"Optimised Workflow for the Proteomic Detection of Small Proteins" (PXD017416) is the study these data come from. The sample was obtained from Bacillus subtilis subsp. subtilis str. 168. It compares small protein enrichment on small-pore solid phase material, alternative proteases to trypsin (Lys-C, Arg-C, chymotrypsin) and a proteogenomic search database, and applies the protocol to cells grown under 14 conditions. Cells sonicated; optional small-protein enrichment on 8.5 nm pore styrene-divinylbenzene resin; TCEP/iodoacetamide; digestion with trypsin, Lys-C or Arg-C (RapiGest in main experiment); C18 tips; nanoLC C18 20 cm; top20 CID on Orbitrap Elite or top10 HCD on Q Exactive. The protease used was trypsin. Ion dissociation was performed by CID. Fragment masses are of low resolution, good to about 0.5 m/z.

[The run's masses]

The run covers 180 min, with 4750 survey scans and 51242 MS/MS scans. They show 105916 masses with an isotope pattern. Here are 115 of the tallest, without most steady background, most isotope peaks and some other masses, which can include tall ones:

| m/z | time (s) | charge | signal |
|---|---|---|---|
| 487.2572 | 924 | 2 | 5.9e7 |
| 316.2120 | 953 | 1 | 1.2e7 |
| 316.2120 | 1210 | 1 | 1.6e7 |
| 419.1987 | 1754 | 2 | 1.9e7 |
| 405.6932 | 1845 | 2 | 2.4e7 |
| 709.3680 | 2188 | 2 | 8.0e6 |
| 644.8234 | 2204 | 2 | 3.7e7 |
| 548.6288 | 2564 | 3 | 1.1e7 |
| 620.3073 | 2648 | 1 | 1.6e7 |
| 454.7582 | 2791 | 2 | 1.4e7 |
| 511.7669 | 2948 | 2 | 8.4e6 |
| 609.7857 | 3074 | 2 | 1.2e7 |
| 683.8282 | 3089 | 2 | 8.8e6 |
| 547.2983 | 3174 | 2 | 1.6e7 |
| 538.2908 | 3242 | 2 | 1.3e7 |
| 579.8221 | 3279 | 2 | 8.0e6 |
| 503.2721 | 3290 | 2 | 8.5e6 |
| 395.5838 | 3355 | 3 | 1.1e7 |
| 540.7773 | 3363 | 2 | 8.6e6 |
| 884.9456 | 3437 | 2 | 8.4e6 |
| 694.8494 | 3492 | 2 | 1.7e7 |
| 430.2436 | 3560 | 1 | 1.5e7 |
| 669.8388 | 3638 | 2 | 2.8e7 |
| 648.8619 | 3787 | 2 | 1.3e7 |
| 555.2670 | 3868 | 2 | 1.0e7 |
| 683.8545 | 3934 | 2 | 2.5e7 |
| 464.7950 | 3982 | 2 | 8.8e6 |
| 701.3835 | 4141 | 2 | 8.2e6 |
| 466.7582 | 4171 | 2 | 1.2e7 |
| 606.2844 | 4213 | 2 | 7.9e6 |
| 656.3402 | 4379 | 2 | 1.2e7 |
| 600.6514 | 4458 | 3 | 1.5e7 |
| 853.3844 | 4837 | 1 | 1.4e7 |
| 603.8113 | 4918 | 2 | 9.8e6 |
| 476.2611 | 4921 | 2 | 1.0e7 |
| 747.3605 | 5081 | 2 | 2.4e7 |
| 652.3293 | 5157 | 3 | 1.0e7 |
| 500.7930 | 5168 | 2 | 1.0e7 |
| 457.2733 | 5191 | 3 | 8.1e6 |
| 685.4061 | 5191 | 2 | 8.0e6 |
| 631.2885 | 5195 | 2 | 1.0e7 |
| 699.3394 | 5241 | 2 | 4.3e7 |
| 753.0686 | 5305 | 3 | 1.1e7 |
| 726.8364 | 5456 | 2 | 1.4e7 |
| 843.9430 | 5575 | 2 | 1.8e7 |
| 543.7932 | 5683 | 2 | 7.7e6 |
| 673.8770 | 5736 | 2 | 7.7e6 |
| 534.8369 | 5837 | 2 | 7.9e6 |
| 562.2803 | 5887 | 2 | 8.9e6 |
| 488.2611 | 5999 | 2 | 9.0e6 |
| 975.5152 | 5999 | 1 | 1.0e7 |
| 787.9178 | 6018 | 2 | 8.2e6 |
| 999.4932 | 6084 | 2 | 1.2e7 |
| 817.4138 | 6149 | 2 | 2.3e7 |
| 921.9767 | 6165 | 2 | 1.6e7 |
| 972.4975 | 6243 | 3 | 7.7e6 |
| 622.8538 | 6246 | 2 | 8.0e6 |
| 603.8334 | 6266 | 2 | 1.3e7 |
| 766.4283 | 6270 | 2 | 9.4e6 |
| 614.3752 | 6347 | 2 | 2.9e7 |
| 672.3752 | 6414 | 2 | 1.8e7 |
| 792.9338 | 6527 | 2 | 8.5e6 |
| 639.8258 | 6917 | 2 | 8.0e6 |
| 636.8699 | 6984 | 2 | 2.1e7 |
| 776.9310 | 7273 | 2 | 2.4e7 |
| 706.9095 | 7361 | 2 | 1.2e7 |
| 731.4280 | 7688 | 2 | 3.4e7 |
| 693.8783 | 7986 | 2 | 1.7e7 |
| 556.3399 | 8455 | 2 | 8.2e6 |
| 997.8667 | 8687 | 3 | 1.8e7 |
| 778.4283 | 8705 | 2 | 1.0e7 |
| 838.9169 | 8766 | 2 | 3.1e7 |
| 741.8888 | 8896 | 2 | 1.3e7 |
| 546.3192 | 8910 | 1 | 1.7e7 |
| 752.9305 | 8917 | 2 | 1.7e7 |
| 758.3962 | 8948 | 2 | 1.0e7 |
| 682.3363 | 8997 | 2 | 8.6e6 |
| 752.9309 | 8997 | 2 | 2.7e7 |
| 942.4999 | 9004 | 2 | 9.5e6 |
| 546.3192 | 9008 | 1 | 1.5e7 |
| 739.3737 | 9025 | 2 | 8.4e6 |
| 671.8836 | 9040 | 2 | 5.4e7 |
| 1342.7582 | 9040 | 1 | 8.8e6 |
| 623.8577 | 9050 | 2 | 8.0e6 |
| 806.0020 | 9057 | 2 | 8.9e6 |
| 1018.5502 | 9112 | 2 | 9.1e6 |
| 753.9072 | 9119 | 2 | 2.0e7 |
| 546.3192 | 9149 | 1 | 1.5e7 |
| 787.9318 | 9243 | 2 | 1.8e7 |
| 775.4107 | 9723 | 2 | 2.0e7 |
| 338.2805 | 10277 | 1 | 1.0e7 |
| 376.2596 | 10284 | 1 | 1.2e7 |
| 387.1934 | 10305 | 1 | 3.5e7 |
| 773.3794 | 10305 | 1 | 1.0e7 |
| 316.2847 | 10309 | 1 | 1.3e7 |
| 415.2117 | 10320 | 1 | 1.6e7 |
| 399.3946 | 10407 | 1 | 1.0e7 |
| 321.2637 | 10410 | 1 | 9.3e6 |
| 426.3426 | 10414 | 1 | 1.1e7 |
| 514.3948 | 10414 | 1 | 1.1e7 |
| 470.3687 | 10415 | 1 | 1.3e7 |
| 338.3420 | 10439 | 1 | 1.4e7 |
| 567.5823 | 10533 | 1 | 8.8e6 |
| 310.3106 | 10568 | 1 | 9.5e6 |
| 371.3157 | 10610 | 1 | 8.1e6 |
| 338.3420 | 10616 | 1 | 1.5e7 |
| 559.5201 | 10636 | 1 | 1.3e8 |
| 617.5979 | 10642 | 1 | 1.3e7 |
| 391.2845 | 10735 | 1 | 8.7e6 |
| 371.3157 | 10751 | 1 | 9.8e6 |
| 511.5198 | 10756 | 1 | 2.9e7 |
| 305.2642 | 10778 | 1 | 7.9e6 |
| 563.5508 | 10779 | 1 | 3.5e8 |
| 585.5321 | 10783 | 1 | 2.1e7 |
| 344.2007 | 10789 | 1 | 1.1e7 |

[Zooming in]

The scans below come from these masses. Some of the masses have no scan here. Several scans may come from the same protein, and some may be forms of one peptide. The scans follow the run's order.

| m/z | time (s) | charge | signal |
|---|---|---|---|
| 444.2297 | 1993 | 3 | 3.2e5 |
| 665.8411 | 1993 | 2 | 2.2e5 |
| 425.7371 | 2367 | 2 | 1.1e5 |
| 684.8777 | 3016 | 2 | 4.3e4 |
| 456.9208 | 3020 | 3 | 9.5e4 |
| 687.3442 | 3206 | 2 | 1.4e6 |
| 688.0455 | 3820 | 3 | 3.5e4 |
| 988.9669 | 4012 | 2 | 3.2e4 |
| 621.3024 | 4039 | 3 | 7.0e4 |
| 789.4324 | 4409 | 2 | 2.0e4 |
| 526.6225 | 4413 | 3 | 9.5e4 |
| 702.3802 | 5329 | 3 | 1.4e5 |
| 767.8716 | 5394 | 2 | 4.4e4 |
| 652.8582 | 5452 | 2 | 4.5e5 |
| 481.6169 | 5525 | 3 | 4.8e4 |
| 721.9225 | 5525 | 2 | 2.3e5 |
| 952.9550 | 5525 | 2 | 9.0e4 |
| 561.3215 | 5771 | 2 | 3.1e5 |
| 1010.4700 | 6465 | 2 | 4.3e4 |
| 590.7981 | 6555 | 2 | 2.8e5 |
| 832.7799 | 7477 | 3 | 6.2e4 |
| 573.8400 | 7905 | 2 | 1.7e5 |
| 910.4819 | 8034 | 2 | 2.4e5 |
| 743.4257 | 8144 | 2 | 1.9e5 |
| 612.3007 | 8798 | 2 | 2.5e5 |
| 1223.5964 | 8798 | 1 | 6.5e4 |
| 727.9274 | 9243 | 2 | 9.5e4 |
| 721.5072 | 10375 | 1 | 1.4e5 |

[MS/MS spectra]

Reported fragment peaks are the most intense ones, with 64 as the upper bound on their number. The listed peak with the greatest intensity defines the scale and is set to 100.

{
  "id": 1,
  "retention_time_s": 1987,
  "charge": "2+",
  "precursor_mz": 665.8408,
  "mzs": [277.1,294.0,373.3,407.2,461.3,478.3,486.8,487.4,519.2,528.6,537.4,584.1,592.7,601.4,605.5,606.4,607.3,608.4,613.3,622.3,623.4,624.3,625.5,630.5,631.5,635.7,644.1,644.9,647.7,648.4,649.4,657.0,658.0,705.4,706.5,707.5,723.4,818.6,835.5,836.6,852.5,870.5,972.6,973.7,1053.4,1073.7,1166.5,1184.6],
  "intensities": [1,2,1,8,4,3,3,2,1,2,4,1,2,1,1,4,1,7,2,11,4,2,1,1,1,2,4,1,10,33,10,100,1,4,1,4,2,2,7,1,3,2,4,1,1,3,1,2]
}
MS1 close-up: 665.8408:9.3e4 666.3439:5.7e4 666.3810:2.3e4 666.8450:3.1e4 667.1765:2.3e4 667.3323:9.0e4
Rank 1: EQTHQVFSNLK
Assignment confidence: 99%
Protein: 2-iminobutanoate/2-iminopropanoate deaminase (ridA, P37552)
Fragment annotation:
| m/z | ion |
|---|---|
| 461.3 | y4 |
| 478.3 | b4-H2O |
| 486.8 | y8++ |
| 537.4 | y9++ |
| 606.4 | b5-H2O |
| 608.4 | y5 |
| 657.0 | prec-H2O++ |
| 705.4 | b6-H2O |
| 706.5 | b6-H2O iso1 |
| 707.5 | y6 |
| 723.4 | b6 |
| 835.5 | y7 |
| 836.6 | y7 iso1 |
| 852.5 | b7-H2O |
| 870.5 | b7 |
| 972.6 | y8 |
| 973.7 | y8 iso1 |
| 1073.7 | y9 |

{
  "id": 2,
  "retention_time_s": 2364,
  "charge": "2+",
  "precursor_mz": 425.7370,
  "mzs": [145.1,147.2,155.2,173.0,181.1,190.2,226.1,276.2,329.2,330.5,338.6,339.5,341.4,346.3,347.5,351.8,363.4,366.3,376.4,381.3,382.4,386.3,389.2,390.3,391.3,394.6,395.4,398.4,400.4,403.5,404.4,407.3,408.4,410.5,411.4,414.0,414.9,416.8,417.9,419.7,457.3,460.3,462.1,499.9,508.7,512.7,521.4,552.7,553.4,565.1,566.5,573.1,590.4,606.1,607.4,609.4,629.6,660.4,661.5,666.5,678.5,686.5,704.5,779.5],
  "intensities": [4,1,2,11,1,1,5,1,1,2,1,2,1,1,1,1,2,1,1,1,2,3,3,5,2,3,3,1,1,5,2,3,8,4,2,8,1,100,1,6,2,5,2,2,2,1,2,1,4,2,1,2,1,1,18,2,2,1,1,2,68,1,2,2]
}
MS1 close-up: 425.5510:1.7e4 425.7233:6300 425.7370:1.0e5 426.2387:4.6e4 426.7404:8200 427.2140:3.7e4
Rank 1: ATAFAIEK
Assignment confidence: 99%
Protein: Phenylalanine--tRNA ligase beta subunit (pheT, P17922)
Fragment annotation:
| m/z | ion |
|---|---|
| 145.1 | a2 |
| 173.0 | b2 |
| 226.1 | b3-H2O |
| 389.2 | y3 |
| 390.3 | y7++ |
| 416.8 | prec-H2O++ |
| 460.3 | y4 |
| 607.4 | y5 |
| 678.5 | y6 |
| 704.5 | b7 |

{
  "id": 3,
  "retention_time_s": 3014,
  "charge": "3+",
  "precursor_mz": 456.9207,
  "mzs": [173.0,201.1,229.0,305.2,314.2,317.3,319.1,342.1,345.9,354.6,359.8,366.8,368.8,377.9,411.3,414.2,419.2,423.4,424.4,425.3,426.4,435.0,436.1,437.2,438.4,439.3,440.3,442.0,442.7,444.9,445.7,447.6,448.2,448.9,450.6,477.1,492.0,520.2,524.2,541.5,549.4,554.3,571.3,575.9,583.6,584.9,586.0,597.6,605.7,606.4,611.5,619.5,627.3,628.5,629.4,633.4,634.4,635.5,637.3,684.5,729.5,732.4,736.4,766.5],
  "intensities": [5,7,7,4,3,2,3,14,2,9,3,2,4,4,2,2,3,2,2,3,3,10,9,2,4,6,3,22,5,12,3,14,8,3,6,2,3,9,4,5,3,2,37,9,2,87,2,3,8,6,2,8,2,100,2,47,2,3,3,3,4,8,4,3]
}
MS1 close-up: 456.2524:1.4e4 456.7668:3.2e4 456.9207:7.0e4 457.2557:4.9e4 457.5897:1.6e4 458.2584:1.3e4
Rank 1: LSADHLVITNGTK
Assignment confidence: 99%
Protein: Phenylalanine--tRNA ligase beta subunit (pheT, P17922)
Fragment annotation:
| m/z | ion |
|---|---|
| 201.1 | b2 |
| 305.2 | y3 |
| 419.2 | y4 |
| 520.2 | y5 |
| 575.9 | y11-H2O++ |
| 584.9 | y11++ |
| 628.5 | y12++ |
| 633.4 | y6 |
| 634.4 | y6 iso1 |
| 637.3 | b6 |
| 732.4 | y7 |
| 736.4 | b7 |

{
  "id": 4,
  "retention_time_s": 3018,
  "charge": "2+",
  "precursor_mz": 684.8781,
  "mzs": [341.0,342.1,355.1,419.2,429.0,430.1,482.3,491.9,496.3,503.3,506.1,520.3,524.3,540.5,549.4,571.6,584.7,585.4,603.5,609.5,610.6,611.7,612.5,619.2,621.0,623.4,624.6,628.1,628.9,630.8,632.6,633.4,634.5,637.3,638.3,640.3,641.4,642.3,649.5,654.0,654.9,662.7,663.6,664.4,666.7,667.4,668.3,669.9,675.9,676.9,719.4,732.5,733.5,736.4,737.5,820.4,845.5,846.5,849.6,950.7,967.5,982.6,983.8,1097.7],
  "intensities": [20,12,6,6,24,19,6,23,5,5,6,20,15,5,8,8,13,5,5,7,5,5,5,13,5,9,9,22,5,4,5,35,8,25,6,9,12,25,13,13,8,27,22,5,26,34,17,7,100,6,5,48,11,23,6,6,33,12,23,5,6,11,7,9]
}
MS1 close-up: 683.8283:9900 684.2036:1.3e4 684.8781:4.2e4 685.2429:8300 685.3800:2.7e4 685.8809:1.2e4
The same neutral mass as scan 3, at another charge and at about the same time. Recurring here: that scan's b6, b7, y4, y5, y6, y7 and y11++.
Rank 1: LSADHLVITNGTK
Assignment confidence: 99%
Protein: Phenylalanine--tRNA ligase beta subunit (pheT, P17922)
Fragment annotation:
| m/z | ion |
|---|---|
| 419.2 | y4 |
| 491.9 | y9++ |
| 496.3 | a5 |
| 503.3 | y5-NH3 |
| 520.3 | y5 |
| 524.3 | b5 |
| 549.4 | y10++ |
| 584.7 | y11++ |
| 633.4 | y6 |
| 634.5 | y6 iso1 |
| 637.3 | b6 |
| 638.3 | b6 iso1 |
| 675.9 | prec-H2O++ |
| 732.5 | y7 |
| 733.5 | y7 iso1 |
| 736.4 | b7 |
| 737.5 | b7 iso1 |
| 845.5 | y8 |
| 846.5 | y8 iso1 |
| 849.6 | b8 |
| 982.6 | y9 |
| 983.8 | y9 iso1 |
| 1097.7 | y10 |

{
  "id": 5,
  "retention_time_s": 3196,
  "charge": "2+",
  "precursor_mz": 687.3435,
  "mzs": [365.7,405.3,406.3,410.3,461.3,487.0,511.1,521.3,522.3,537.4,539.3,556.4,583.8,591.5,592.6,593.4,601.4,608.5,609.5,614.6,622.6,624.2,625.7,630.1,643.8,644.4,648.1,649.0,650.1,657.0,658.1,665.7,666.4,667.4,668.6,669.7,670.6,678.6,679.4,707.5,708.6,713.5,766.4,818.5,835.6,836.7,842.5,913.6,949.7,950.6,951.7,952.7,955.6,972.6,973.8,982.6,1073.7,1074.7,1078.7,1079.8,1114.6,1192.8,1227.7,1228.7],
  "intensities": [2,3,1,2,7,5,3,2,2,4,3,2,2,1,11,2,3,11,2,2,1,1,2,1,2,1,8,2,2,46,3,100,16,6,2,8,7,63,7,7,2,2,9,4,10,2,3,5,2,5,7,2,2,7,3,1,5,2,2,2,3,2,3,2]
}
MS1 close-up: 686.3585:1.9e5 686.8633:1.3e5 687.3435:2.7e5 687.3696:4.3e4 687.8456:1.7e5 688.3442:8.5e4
Compared with scan 1, the neutral mass is about 43.01 Da heavier. The peaks in common include that scan's y4, y5, y6, y7, y8, y8++, y9 and y9++. Shifted by that mass: that scan's b6 to 766.4, b7 to 913.6.
Rank 1: [Carbamyl]-EQTHQVFSNLK
Assignment confidence: 80%
Protein: 2-iminobutanoate/2-iminopropanoate deaminase (ridA, P37552), if the peptide is right
Fragment annotation:
| m/z | ion |
|---|---|
| 461.3 | y4 |
| 487.0 | y8++ |
| 522.3 | b4-NH3 |
| 537.4 | y9++ |
| 539.3 | b4 |
| 592.6 | y10-H2O++ |
| 601.4 | y10++ |
| 608.5 | y5 |
| 609.5 | y5 iso1 |
| 667.4 | b5 |
| 668.6 | b5 iso1 |
| 678.6 | prec-H2O++ |
| 707.5 | y6 |
| 708.6 | y6 iso1 |
| 766.4 | b6 |
| 818.5 | y7-NH3 |
| 835.6 | y7 |
| 836.7 | y7 iso1 |
| 913.6 | b7 |
| 972.6 | y8 |
| 973.8 | y8 iso1 |
| 1073.7 | y9 |
| 1074.7 | y9 iso1 |
| 1114.6 | b9 |
| 1227.7 | b10 |
| 1228.7 | b10 iso1 |

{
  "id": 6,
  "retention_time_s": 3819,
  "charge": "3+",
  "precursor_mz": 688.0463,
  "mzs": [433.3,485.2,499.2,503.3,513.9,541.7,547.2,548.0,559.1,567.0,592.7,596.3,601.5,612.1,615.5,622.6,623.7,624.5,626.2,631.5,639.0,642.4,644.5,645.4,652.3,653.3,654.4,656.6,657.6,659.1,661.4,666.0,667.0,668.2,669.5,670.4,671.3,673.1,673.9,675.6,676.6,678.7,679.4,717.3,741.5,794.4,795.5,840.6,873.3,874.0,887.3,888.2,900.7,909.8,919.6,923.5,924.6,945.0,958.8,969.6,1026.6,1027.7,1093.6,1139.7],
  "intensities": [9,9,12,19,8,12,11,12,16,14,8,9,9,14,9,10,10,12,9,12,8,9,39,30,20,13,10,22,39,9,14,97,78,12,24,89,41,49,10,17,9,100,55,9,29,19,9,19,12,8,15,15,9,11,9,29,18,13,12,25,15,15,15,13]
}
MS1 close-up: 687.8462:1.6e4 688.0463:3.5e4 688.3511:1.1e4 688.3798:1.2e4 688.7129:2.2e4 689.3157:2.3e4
Rank 1: ITRAGIEVEGIEYKGEGIK
Assignment confidence: 99%
Protein: Phenylalanine--tRNA ligase beta subunit (pheT, P17922)
Fragment annotation:
| m/z | ion |
|---|---|
| 485.2 | b9++ or y5-H2O |
| 503.3 | y5 |
| 513.9 | b10++ |
| 612.1 | y11++ |
| 631.5 | y6 |
| 661.4 | y12++ |
| 741.5 | b7 |
| 794.4 | y7 |
| 795.5 | y7 iso1 |
| 840.6 | b8 |
| 923.5 | y8 |
| 958.8 | b18++ |
| 969.6 | b9 |
| 1026.6 | b10 |
| 1093.6 | y10 |
| 1139.7 | b11 |

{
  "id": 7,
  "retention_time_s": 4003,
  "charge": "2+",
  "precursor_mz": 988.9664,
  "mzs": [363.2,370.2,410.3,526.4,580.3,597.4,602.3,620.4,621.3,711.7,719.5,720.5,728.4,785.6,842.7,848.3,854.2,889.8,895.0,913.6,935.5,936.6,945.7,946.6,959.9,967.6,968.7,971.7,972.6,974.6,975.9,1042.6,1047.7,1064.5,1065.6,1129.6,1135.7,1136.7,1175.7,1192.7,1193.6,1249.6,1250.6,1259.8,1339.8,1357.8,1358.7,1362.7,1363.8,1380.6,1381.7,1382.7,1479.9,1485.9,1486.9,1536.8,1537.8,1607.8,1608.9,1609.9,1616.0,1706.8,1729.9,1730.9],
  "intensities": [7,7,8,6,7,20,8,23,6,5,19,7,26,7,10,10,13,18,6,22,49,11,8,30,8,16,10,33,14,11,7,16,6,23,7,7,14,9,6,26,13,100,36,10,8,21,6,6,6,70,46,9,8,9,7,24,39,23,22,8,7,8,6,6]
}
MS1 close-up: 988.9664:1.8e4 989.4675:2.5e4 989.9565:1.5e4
Rank 1: AQAVAGVMGGAESEVQEDTK
Assignment confidence: 99%
Protein: Phenylalanine--tRNA ligase beta subunit (pheT, P17922)
Fragment annotation:
| m/z | ion |
|---|---|
| 363.2 | y3 |
| 370.2 | b4 |
| 580.3 | b7-NH3 |
| 597.4 | b7 |
| 602.3 | y5-H2O |
| 620.4 | y5 |
| 621.3 | y5 iso1 |
| 719.5 | y6 |
| 720.5 | y6 iso1 |
| 728.4 | b8 |
| 785.6 | b9 |
| 854.2 | y17++ |
| 889.8 | y18++ |
| 913.6 | b11 |
| 935.5 | y8 |
| 936.6 | y8 iso1 |
| 1042.6 | b12 |
| 1064.5 | y9 |
| 1065.6 | y9 iso1 |
| 1129.6 | b13 |
| 1135.7 | y10 |
| 1136.7 | y10 iso1 |
| 1175.7 | y11-NH3 |
| 1192.7 | y11 |
| 1193.6 | y11 iso1 |
| 1249.6 | y12 |
| 1250.6 | y12 iso1 |
| 1339.8 | b15-H2O |
| 1357.8 | b15 |
| 1358.7 | b15 iso1 |
| 1362.7 | y13-H2O |
| 1363.8 | y13-NH3 |
| 1380.6 | y13 |
| 1381.7 | y13 iso1 |
| 1479.9 | y14 |
| 1485.9 | b16 |
| 1486.9 | b16 iso1 |
| 1536.8 | y15 |
| 1607.8 | y16 |
| 1608.9 | y16 iso1 |
| 1706.8 | y17 |
| 1729.9 | b18 |
| 1730.9 | b18 iso1 |

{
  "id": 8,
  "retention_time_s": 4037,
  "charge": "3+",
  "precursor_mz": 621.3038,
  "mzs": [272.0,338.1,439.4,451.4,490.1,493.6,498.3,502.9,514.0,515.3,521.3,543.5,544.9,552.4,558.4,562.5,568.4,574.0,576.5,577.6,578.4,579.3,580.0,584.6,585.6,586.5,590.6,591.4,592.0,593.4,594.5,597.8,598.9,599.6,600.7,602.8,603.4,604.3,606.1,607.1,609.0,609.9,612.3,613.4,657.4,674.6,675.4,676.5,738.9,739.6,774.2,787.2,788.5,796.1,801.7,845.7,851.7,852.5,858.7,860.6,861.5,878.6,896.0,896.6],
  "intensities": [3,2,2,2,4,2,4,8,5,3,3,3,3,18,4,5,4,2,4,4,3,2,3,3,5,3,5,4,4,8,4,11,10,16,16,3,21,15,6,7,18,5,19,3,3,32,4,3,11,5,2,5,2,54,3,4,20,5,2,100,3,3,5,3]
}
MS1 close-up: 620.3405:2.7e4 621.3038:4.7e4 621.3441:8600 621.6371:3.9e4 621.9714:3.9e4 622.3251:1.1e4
Rank 1: AAENEMIVTLDDQERK
Assignment confidence: 99%
Protein: Phenylalanine--tRNA ligase beta subunit (pheT, P17922)
Fragment annotation:
| m/z | ion |
|---|---|
| 272.0 | b3 |
| 515.3 | b5 |
| 552.4 | y9++ |
| 597.8 | y15+++ |
| 609.0 | y10++ |
| 674.6 | y11++ |
| 738.9 | y12++ |
| 796.1 | y13++ |
| 851.7 | y14-H2O++ |
| 860.6 | y14++ |

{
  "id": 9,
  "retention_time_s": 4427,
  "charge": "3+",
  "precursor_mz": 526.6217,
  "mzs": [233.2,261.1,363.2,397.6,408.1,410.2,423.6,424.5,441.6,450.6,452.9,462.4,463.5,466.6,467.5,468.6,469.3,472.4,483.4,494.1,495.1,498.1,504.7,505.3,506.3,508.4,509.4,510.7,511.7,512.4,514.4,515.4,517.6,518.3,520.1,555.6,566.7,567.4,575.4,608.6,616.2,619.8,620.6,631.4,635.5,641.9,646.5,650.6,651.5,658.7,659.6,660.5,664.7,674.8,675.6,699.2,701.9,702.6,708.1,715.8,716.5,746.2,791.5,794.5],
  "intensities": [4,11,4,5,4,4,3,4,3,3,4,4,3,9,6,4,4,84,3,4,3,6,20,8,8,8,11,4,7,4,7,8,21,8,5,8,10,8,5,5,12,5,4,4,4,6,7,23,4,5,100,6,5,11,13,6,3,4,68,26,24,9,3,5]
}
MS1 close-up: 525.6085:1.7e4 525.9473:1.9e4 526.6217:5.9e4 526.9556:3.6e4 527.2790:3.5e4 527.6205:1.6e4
Rank 1: YPSVTRDIALVTDK
Assignment confidence: 99%
Protein: Phenylalanine--tRNA ligase beta subunit (pheT, P17922)
Fragment annotation:
| m/z | ion |
|---|---|
| 261.1 | b2 |
| 363.2 | y3 |
| 462.4 | y4 |
| 472.4 | y13+++ |
| 566.7 | y10++ |
| 575.4 | y5 |
| 616.2 | y11++ |
| 659.6 | y12++ |
| 708.1 | y13++ |
| 716.5 | b13++ |

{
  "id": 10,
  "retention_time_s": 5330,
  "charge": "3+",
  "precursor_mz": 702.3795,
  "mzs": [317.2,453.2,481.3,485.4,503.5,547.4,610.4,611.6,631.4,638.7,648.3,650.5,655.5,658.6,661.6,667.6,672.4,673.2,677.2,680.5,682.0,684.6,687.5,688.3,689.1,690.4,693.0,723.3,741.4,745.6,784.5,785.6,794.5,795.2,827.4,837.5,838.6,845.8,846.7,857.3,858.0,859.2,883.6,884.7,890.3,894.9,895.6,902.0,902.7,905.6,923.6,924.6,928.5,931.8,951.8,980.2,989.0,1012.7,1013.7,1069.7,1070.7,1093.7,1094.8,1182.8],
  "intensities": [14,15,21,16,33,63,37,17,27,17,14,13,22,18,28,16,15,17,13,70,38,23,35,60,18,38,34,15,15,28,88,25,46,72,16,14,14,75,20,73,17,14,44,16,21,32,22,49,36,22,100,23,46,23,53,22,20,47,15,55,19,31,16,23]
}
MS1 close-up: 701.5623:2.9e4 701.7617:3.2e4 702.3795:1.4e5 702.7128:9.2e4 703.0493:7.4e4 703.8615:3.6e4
Relative to scan 6, this peptide measures about 43.00 Da heavier. Recurring here: that scan's y5, y6, y7, y8, y10 and y12++. Moved by the same mass: scan 6's b7 to 784.5, b8 to 883.6, b9 to 1012.7, b10 to 1069.7, b11 to 1182.8.
Rank 1: [Carbamyl]-ITRAGIEVEGIEYKGEGIK
Assignment confidence: 75%
Protein: Phenylalanine--tRNA ligase beta subunit (pheT, P17922), if the peptide is right
Fragment annotation:
| m/z | ion |
|---|---|
| 485.4 | b4 |
| 503.5 | y5 |
| 547.4 | y10++ |
| 631.4 | y6 |
| 655.5 | b6 |
| 661.6 | y12++ |
| 784.5 | b7 |
| 785.6 | b7 iso1 |
| 794.5 | y7 |
| 883.6 | b8 |
| 884.7 | b8 iso1 |
| 894.9 | b16++ |
| 905.6 | y8-H2O |
| 923.6 | y8 |
| 980.2 | b18++ |
| 1012.7 | b9 |
| 1013.7 | b9 iso1 |
| 1069.7 | b10 |
| 1070.7 | b10 iso1 |
| 1093.7 | y10 |
| 1094.8 | y10 iso1 |
| 1182.8 | b11 |

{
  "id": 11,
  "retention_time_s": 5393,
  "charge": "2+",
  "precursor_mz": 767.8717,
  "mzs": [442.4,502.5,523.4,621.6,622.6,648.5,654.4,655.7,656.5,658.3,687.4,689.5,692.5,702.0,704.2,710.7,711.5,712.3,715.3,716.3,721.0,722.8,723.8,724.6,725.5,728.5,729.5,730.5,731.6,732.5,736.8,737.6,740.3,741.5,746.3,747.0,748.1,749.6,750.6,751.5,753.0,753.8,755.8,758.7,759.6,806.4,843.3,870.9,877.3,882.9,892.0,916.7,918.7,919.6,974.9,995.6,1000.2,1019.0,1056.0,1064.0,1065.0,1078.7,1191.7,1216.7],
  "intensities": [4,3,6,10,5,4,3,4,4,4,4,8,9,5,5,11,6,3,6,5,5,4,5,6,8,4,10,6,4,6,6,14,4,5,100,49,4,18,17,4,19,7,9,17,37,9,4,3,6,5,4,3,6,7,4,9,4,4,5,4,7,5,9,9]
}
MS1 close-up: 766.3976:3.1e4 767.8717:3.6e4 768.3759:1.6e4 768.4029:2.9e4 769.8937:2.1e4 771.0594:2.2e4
Rank 1: [Carbamyl]-IEDQEANPLYTAK
Assignment confidence: 30%
Protein: Phenylalanine--tRNA ligase beta subunit (pheT, P17922), if the peptide is right
Fragment annotation:
| m/z | ion |
|---|---|
| 658.3 | b5 |
| 692.5 | y6 |
| 729.5 | b6 |
| 730.5 | b6 iso1 |
| 758.7 | prec-H2O++ |
| 806.4 | y7 |
| 843.3 | b7 |
| 1216.7 | b10 |

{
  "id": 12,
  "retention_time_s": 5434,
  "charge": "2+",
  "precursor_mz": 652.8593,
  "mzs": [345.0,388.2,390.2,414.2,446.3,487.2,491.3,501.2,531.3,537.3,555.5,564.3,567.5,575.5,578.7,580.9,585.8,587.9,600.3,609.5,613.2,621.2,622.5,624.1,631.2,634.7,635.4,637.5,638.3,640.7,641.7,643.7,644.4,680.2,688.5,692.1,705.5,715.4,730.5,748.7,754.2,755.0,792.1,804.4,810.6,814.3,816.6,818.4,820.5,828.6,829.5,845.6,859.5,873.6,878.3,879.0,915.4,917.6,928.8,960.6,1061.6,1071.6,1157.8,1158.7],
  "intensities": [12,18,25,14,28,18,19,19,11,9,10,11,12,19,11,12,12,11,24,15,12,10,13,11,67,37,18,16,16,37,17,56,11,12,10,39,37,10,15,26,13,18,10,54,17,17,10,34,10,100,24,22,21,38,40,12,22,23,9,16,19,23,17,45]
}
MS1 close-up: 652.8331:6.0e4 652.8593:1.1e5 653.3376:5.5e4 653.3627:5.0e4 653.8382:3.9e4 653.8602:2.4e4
Rank 1: [Carbamyl]-TVTSGQLESVIK
Assignment confidence: 85%
Protein: Phenylalanine--tRNA ligase beta subunit (pheT, P17922)
Fragment annotation:
| m/z | ion |
|---|---|
| 414.2 | b4-H2O |
| 446.3 | y4 |
| 575.5 | y5 |
| 580.9 | y11++ |
| 643.7 | prec-H2O++ |
| 688.5 | y6 |
| 730.5 | b7 |
| 816.6 | y7 |
| 859.5 | b8 |
| 873.6 | y8 |
| 960.6 | y9 |
| 1061.6 | y10 |
| 1158.7 | b11 |

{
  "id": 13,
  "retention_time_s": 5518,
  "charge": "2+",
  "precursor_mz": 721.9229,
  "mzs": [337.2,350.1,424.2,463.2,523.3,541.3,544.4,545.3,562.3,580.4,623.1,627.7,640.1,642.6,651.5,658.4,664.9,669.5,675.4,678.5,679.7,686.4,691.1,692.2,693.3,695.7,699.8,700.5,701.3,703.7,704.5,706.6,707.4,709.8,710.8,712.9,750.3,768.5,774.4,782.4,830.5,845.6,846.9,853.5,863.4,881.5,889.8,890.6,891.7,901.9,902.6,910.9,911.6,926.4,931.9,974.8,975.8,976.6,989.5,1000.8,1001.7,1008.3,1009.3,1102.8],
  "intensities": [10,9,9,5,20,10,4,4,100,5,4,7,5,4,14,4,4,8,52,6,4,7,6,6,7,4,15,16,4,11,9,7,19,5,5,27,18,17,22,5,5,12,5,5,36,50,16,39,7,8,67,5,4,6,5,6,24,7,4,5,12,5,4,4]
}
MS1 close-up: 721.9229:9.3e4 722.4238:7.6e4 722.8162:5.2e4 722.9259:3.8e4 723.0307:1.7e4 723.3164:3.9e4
Rank 1: VAVATVGAVLPGNFK
Assignment confidence: 99%
Protein: Phenylalanine--tRNA ligase beta subunit (pheT, P17922)
Fragment annotation:
| m/z | ion |
|---|---|
| 424.2 | b5-H2O |
| 523.3 | b6-H2O |
| 541.3 | b6 |
| 544.4 | y5-H2O |
| 545.3 | y5-NH3 |
| 562.3 | y5 |
| 580.4 | b7-H2O |
| 651.5 | b8-H2O |
| 658.4 | y6-NH3 |
| 669.5 | b8 |
| 675.4 | y6 |
| 712.9 | prec-H2O++ |
| 750.3 | b9-H2O |
| 768.5 | b9 |
| 774.4 | y7 |
| 845.6 | y8 |
| 863.4 | b10-H2O |
| 881.5 | b10 |
| 902.6 | y9 |
| 1001.7 | y10 |
| 1102.8 | y11 |

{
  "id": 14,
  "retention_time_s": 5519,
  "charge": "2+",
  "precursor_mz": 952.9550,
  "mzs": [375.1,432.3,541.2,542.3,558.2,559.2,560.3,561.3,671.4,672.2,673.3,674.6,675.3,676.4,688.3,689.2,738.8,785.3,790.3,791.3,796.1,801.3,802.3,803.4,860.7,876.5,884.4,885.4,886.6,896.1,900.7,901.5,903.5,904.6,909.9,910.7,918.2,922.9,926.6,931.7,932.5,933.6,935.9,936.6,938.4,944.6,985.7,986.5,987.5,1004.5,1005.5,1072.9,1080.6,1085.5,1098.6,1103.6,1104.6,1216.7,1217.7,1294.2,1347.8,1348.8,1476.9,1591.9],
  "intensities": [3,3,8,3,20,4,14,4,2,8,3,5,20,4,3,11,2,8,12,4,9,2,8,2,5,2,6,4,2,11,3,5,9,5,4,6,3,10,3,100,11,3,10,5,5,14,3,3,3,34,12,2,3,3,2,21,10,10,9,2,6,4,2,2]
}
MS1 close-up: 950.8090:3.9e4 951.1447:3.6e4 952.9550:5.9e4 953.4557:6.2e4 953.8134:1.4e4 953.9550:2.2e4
Relative to scan 8, the neutral mass is about 43.01 Da heavier. Recurring here: that scan's y12++ and y13++. Moved by the same mass: that scan's b5 to 558.2.
Rank 1: [Carbamyl]-AAENEMIVTLDDQERK
Assignment confidence: 80%
Protein: Phenylalanine--tRNA ligase beta subunit (pheT, P17922), if the peptide is right
Fragment annotation:
| m/z | ion |
|---|---|
| 432.3 | y3 |
| 541.2 | b5-NH3 |
| 558.2 | b5 |
| 559.2 | b5 iso1 |
| 560.3 | y4 |
| 561.3 | y4 iso1 |
| 672.2 | b6-NH3 |
| 673.3 | b6-NH3 iso1 |
| 675.3 | y5 |
| 676.4 | y5 iso1 |
| 689.2 | b6 |
| 738.8 | y12++ |
| 785.3 | b7-NH3 |
| 790.3 | y6 |
| 791.3 | y6 iso1 |
| 796.1 | y13++ |
| 802.3 | b7 |
| 803.4 | b7 iso1 |
| 884.4 | b8-NH3 |
| 896.1 | y15++ |
| 901.5 | b8 |
| 903.5 | y7 |
| 904.6 | y7 iso1 |
| 986.5 | y8-H2O |
| 987.5 | y8-NH3 |
| 1004.5 | y8 |
| 1005.5 | y8 iso1 |
| 1085.5 | y9-H2O |
| 1098.6 | b10-NH3 |
| 1103.6 | y9 |
| 1104.6 | y9 iso1 |
| 1216.7 | y10 |
| 1217.7 | y10 iso1 |
| 1347.8 | y11 |
| 1348.8 | y11 iso1 |

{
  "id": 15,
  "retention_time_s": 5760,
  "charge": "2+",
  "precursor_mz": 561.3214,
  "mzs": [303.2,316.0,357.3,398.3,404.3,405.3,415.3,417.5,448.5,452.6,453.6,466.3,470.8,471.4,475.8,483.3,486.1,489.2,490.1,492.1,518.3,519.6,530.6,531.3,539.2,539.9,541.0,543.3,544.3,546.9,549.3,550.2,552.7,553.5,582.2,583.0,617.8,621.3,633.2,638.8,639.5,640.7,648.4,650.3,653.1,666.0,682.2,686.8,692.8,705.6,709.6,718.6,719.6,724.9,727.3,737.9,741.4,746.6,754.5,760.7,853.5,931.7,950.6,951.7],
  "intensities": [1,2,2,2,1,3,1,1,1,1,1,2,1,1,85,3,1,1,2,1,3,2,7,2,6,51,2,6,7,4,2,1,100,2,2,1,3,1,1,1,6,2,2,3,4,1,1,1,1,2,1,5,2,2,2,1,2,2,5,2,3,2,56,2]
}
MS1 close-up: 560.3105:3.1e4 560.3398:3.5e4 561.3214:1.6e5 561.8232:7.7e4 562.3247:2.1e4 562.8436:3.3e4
Rank 1: K[Carbamyl]PVDFFVVK
Assignment confidence: 50%
Competing matches: [Carbamyl]-KPVDFFVVK [35%]
Protein: Phenylalanine--tRNA ligase beta subunit (pheT, P17922)
Fragment annotation (first sequence):
| m/z | ion |
|---|---|
| 475.8 | y8++ |
| 483.3 | b4 |
| 552.7 | prec-H2O++ |
| 639.5 | y5 |
| 640.7 | y5 iso1 |
| 754.5 | y6 |
| 853.5 | y7 |
| 950.6 | y8 |
| 951.7 | y8 iso1 |

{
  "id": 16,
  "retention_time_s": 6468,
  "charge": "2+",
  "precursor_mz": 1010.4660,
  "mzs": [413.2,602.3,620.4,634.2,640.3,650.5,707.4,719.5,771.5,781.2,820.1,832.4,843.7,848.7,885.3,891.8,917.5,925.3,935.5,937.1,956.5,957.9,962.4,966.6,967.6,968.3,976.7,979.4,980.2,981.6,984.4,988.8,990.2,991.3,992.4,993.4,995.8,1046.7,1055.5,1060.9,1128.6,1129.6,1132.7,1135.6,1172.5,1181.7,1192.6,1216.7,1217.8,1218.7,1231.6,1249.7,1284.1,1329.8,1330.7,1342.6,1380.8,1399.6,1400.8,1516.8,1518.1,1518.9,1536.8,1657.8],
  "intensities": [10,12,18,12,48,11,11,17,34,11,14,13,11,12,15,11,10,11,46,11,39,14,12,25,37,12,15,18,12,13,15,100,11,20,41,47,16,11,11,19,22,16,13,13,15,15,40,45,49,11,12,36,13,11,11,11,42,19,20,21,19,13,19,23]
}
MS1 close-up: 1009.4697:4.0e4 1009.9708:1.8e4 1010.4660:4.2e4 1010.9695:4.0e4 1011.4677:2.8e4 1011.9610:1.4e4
Relative to scan 7, the neutral mass is about 43.00 Da heavier. Recurring here: scan 7's y5, y6, y8, y10, y11, y12, y13 and y15. Moved by the same mass: scan 7's b7 to 640.3, b8 to 771.5, b11 to 956.5, b13 to 1172.5, b15 to 1400.8.
Rank 1: [Carbamyl]-AQAVAGVMGGAESEVQEDTK
Assignment confidence: 85%
Protein: Phenylalanine--tRNA ligase beta subunit (pheT, P17922)
Fragment annotation:
| m/z | ion |
|---|---|
| 602.3 | y5-H2O |
| 620.4 | y5 |
| 640.3 | b7 |
| 719.5 | y6 |
| 771.5 | b8 |
| 917.5 | y8-H2O |
| 935.5 | y8 |
| 956.5 | b11 |
| 1135.6 | y10 |
| 1172.5 | b13 |
| 1192.6 | y11 |
| 1231.6 | y12-H2O |
| 1249.7 | y12 |
| 1380.8 | y13 |
| 1400.8 | b15 |
| 1536.8 | y15 |
| 1657.8 | b17 |

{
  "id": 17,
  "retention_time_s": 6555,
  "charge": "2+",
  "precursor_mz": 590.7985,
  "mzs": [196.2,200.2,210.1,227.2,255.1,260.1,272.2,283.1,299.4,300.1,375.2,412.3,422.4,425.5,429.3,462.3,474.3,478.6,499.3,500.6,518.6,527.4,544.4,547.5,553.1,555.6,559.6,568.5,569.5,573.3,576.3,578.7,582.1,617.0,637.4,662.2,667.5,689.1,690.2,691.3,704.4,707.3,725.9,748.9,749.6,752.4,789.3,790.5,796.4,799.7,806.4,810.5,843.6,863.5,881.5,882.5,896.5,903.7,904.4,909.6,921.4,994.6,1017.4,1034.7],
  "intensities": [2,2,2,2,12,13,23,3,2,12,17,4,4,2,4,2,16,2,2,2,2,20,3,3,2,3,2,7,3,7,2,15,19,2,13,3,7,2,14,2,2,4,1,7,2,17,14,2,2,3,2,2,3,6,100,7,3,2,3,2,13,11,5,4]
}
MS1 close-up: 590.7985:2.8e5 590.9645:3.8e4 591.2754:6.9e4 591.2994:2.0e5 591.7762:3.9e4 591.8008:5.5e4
Rank 1: WLEDYVDLK
Assignment confidence: 99%
Protein: Phenylalanine--tRNA ligase beta subunit (pheT, P17922)
Fragment annotation:
| m/z | ion |
|---|---|
| 260.1 | y2 |
| 272.2 | a2 |
| 300.1 | b2 |
| 375.2 | y3 |
| 429.3 | b3 |
| 474.3 | y4 |
| 582.1 | prec-H2O++ |
| 637.4 | y5 |
| 690.2 | b5-NH3 |
| 691.3 | b5-NH3 iso1 |
| 707.3 | b5 |
| 752.4 | y6 |
| 789.3 | b6-NH3 |
| 790.5 | b6-NH3 iso1 |
| 806.4 | b6 |
| 881.5 | y7 |
| 882.5 | y7 iso1 |
| 921.4 | b7 |
| 994.6 | y8 |

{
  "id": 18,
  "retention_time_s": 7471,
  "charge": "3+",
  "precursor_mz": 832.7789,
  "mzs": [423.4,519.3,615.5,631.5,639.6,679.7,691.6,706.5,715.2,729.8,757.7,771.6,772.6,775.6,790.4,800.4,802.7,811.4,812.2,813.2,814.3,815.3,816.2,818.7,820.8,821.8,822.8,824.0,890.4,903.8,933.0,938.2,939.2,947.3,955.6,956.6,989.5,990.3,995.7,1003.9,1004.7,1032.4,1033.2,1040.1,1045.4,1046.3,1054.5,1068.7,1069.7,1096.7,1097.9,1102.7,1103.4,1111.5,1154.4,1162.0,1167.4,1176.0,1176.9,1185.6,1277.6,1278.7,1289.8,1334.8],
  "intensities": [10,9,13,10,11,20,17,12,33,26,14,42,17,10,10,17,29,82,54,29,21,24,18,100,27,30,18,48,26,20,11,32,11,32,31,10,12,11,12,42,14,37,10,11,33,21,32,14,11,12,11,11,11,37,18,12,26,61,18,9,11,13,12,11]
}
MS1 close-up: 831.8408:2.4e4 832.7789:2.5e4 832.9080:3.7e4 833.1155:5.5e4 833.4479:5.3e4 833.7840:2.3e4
Rank 1: [Carbamyl]-VRRFLEGAGLSQAITYSLTNEK
Assignment confidence: 45%
Protein: Phenylalanine--tRNA ligase beta subunit (pheT, P17922), if the peptide is right
Fragment annotation:
| m/z | ion |
|---|---|
| 615.5 | b11++ |
| 679.7 | b12++ |
| 715.2 | b13++ |
| 771.6 | b14++ |
| 821.8 | b15++ |
| 903.8 | b16++ |
| 938.2 | b17-H2O++ |
| 947.3 | b17++ |
| 955.6 | y8 |
| 956.6 | y8 iso1 |
| 1003.9 | b18++ |
| 1054.5 | b19++ |
| 1068.7 | y9 |
| 1069.7 | y9 iso1 |
| 1111.5 | b20++ |
| 1176.0 | b21++ |

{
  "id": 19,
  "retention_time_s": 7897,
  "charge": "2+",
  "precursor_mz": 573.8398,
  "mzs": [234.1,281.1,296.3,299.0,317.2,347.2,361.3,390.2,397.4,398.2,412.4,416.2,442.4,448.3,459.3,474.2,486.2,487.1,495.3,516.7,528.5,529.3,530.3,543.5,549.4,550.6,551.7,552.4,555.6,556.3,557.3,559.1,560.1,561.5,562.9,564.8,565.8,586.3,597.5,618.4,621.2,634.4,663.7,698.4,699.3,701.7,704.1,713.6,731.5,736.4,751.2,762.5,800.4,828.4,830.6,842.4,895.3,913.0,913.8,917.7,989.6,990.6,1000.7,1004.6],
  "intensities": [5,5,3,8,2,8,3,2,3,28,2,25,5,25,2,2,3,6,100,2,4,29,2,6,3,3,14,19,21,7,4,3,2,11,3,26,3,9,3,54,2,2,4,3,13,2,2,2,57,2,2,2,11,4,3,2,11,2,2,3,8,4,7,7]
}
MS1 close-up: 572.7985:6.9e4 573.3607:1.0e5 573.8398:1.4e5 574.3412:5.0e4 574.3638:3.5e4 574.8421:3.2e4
Rank 1: [Carbamyl]-VSSVLGLTISK
Assignment confidence: 90%
Protein: Phenylalanine--tRNA ligase beta subunit (pheT, P17922)
Fragment annotation:
| m/z | ion |
|---|---|
| 234.1 | y2 |
| 317.2 | b3 |
| 347.2 | y3 |
| 398.2 | b4-H2O |
| 416.2 | b4 |
| 448.3 | y4 |
| 459.3 | y9++ |
| 529.3 | b5 |
| 530.3 | b5 iso1 |
| 561.5 | y5 |
| 564.8 | prec-H2O++ |
| 586.3 | b6 |
| 618.4 | y6 |
| 699.3 | b7 |
| 731.5 | y7 |
| 800.4 | b8 |
| 830.6 | y8 |
| 1000.7 | b10 |
| 1004.6 | y10 |

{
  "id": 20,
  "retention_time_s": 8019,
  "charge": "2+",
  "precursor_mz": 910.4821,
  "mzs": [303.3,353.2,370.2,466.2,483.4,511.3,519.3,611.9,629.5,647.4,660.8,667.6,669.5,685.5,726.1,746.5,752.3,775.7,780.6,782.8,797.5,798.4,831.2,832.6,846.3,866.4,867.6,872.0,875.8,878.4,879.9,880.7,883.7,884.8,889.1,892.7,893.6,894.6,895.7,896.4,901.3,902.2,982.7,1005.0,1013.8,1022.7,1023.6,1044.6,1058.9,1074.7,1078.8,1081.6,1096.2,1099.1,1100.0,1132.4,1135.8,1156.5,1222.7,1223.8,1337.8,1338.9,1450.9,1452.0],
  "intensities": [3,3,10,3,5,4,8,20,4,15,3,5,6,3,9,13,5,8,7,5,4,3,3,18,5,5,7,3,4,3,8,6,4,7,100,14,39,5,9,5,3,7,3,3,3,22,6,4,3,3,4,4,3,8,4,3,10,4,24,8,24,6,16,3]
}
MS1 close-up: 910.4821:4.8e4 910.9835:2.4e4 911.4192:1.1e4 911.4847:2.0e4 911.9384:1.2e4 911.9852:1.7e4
Rank 1: [Carbamyl]-LNVLDSIEFVQSERK
Assignment confidence: 85%
Protein: Phenylalanine--tRNA ligase beta subunit (pheT, P17922)
Fragment annotation:
| m/z | ion |
|---|---|
| 303.3 | y2 |
| 353.2 | b3-NH3 |
| 370.2 | b3 |
| 483.4 | b4 |
| 519.3 | y4 |
| 611.9 | y10++ |
| 629.5 | y5-H2O |
| 647.4 | y5 |
| 669.5 | y11++ |
| 685.5 | b6 |
| 726.1 | y12++ |
| 746.5 | y6 |
| 775.7 | y13++ |
| 780.6 | b7-H2O |
| 832.6 | y14++ |
| 893.6 | y7 |
| 894.6 | y7 iso1 |
| 1022.7 | y8 |
| 1023.6 | y8 iso1 |
| 1074.7 | b9 |
| 1135.8 | y9 |
| 1222.7 | y10 |
| 1223.8 | y10 iso1 |
| 1337.8 | y11 |
| 1338.9 | y11 iso1 |
| 1450.9 | y12 |
| 1452.0 | y12 iso1 |

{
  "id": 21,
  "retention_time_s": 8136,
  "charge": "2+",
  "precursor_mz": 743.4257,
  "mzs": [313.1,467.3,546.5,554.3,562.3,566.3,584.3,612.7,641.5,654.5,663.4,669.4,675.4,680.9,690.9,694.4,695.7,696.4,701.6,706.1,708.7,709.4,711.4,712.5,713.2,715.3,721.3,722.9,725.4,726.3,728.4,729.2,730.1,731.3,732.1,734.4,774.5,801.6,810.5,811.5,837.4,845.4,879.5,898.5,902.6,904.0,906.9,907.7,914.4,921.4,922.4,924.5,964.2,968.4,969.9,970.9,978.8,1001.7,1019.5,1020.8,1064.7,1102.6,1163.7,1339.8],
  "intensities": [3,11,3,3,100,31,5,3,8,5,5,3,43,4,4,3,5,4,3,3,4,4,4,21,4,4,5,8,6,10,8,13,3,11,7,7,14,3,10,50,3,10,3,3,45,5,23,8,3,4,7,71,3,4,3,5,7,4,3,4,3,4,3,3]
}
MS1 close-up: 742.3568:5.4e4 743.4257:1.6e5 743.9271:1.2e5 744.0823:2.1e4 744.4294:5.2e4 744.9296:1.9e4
Compared with scan 13, this peptide measures about 43.01 Da heavier. Shared peaks include scan 13's y5, y6, y7, y8, y9, y10 and y11. Moved by the same mass: that scan's b6 to 584.3, b8 to 712.5, b9 to 811.5, b10 to 924.5.
Rank 1: [Carbamyl]-VAVATVGAVLPGNFK
Assignment confidence: 85%
Protein: Phenylalanine--tRNA ligase beta subunit (pheT, P17922)
Fragment annotation:
| m/z | ion |
|---|---|
| 313.1 | b3 |
| 467.3 | b5-H2O |
| 562.3 | y5 |
| 566.3 | b6-H2O |
| 584.3 | b6 |
| 641.5 | b7 |
| 675.4 | y6 |
| 694.4 | b8-H2O |
| 712.5 | b8 |
| 774.5 | y7 |
| 811.5 | b9 |
| 845.4 | y8 |
| 902.6 | y9 |
| 924.5 | b10 |
| 1001.7 | y10 |
| 1102.6 | y11 |
| 1339.8 | b14 |

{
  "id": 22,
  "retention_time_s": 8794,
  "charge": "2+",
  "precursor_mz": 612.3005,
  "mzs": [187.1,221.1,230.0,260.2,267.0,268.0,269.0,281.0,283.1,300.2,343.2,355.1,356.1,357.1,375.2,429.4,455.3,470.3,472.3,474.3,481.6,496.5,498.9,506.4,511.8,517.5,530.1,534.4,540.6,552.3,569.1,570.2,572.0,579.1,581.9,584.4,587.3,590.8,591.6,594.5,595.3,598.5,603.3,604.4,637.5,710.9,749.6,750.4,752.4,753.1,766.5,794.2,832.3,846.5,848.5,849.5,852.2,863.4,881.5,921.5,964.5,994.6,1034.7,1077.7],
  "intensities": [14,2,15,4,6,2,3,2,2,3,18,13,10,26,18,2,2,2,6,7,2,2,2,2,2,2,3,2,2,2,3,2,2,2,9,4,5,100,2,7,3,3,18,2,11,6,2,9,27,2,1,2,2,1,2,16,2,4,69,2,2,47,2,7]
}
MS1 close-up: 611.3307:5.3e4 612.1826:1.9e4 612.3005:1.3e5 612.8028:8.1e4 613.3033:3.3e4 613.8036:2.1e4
Relative to scan 17, the neutral mass is about 43.00 Da heavier. Recurring here: scan 17's y2, y3, y4, y5, y6, y7 and y8. Shifted by that mass: scan 17's b2 to 343.2, b3 to 472.3, b5 to 750.4, b6 to 849.5, b7 to 964.5.
Rank 1: [Carbamyl]-WLEDYVDLK
Assignment confidence: 85%
Protein: Phenylalanine--tRNA ligase beta subunit (pheT, P17922)
Fragment annotation:
| m/z | ion |
|---|---|
| 230.0 | b1 |
| 260.2 | y2 |
| 343.2 | b2 |
| 375.2 | y3 |
| 472.3 | b3 |
| 474.3 | y4 |
| 587.3 | b4 |
| 603.3 | prec-H2O++ |
| 637.5 | y5 |
| 750.4 | b5 |
| 752.4 | y6 |
| 849.5 | b6 |
| 863.4 | y7-H2O |
| 881.5 | y7 |
| 964.5 | b7 |
| 994.6 | y8 |
| 1077.7 | b8 |

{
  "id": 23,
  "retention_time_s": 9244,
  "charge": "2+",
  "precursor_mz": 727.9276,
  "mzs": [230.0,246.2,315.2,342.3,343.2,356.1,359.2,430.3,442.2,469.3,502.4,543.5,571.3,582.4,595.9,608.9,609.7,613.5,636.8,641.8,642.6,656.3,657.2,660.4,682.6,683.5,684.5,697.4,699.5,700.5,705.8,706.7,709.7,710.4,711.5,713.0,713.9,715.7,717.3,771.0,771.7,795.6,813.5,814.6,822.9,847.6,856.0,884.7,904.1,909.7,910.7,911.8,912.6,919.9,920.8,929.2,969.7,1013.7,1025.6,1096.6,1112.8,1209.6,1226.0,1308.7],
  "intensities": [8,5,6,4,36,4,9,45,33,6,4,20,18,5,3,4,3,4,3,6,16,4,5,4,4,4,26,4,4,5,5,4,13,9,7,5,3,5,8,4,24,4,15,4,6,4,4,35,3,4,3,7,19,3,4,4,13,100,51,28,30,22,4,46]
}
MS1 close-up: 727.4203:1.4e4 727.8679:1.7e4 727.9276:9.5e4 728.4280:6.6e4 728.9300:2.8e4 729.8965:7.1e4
Rank 1: [Carbamyl]-DALVEIEVIALVK
Assignment confidence: 90%
Protein: 2-iminobutanoate/2-iminopropanoate deaminase (ridA, P37552)
Fragment annotation:
| m/z | ion |
|---|---|
| 230.0 | b2 |
| 246.2 | y2 |
| 315.2 | a3 |
| 342.3 | y3-NH3 |
| 343.2 | b3 |
| 359.2 | y3 |
| 430.3 | y4 |
| 442.2 | b4 |
| 543.5 | y5 |
| 571.3 | b5 |
| 613.5 | y11++ |
| 642.6 | y6 |
| 684.5 | b6 |
| 771.7 | y7 |
| 813.5 | b7 |
| 814.6 | b7 iso1 |
| 884.7 | y8 |
| 912.6 | b8 |
| 1013.7 | y9 |
| 1025.6 | b9 |
| 1096.6 | b10 |
| 1112.8 | y10 |
| 1209.6 | b11 |
| 1308.7 | b12 |

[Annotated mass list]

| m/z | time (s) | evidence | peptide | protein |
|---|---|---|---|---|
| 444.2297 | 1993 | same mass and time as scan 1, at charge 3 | EQTHQVFSNLK | ridA |
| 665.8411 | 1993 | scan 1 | EQTHQVFSNLK | ridA |
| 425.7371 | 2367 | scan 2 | ATAFAIEK | pheT |
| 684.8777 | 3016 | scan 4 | LSADHLVITNGTK | pheT |
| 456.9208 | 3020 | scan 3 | LSADHLVITNGTK | pheT |
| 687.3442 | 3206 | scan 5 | [Carbamyl]-EQTHQVFSNLK (uncertain) | ridA, if the peptide is right |
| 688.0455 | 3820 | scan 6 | ITRAGIEVEGIEYKGEGIK | pheT |
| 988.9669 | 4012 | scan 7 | AQAVAGVMGGAESEVQEDTK | pheT |
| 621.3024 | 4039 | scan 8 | AAENEMIVTLDDQERK | pheT |
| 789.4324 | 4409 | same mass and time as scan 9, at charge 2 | YPSVTRDIALVTDK | pheT |
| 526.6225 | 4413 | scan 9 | YPSVTRDIALVTDK | pheT |
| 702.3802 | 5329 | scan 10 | [Carbamyl]-ITRAGIEVEGIEYKGEGIK (uncertain) | pheT, if the peptide is right |
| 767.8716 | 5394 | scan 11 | [Carbamyl]-IEDQEANPLYTAK (only a guess) | pheT, if the peptide is right |
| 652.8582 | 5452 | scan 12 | [Carbamyl]-TVTSGQLESVIK | pheT |
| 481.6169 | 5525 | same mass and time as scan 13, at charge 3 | VAVATVGAVLPGNFK | pheT |
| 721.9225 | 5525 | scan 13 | VAVATVGAVLPGNFK | pheT |
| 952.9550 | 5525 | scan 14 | [Carbamyl]-AAENEMIVTLDDQERK (uncertain) | pheT, if the peptide is right |
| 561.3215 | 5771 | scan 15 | K[Carbamyl]PVDFFVVK (site uncertain) | pheT |
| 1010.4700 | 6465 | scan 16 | [Carbamyl]-AQAVAGVMGGAESEVQEDTK | pheT |
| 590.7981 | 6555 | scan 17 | WLEDYVDLK | pheT |
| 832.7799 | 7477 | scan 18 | [Carbamyl]-VRRFLEGAGLSQAITYSLTNEK (only a guess) | pheT, if the peptide is right |
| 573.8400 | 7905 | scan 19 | [Carbamyl]-VSSVLGLTISK | pheT |
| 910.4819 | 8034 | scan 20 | [Carbamyl]-LNVLDSIEFVQSERK | pheT |
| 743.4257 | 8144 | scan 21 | [Carbamyl]-VAVATVGAVLPGNFK | pheT |
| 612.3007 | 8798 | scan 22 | [Carbamyl]-WLEDYVDLK | pheT |
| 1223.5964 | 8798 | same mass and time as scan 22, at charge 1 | [Carbamyl]-WLEDYVDLK | pheT |
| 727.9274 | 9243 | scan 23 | [Carbamyl]-DALVEIEVIALVK | ridA |
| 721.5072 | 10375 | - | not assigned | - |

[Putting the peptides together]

- Scans 1 and 23: 2 peptides of 2-iminobutanoate/2-iminopropanoate deaminase (ridA, P37552). These scans cover residues 48-58 and 113-125 of its 125 residues. Scan 5 may belong here too.
- Scans 2, 3, 4, 6, 7, 8, 9, 12, 13, 15, 16, 17, 19, 20, 21 and 22: 12 peptides of Phenylalanine--tRNA ligase beta subunit (pheT, P17922). These scans cover residues 7-15, 26-44, 91-105, 290-338, 421-431, 529-536, 618-626, 636-650 and 712-737 of its 804 residues. Scans 10, 11, 14 and 18 may belong here too.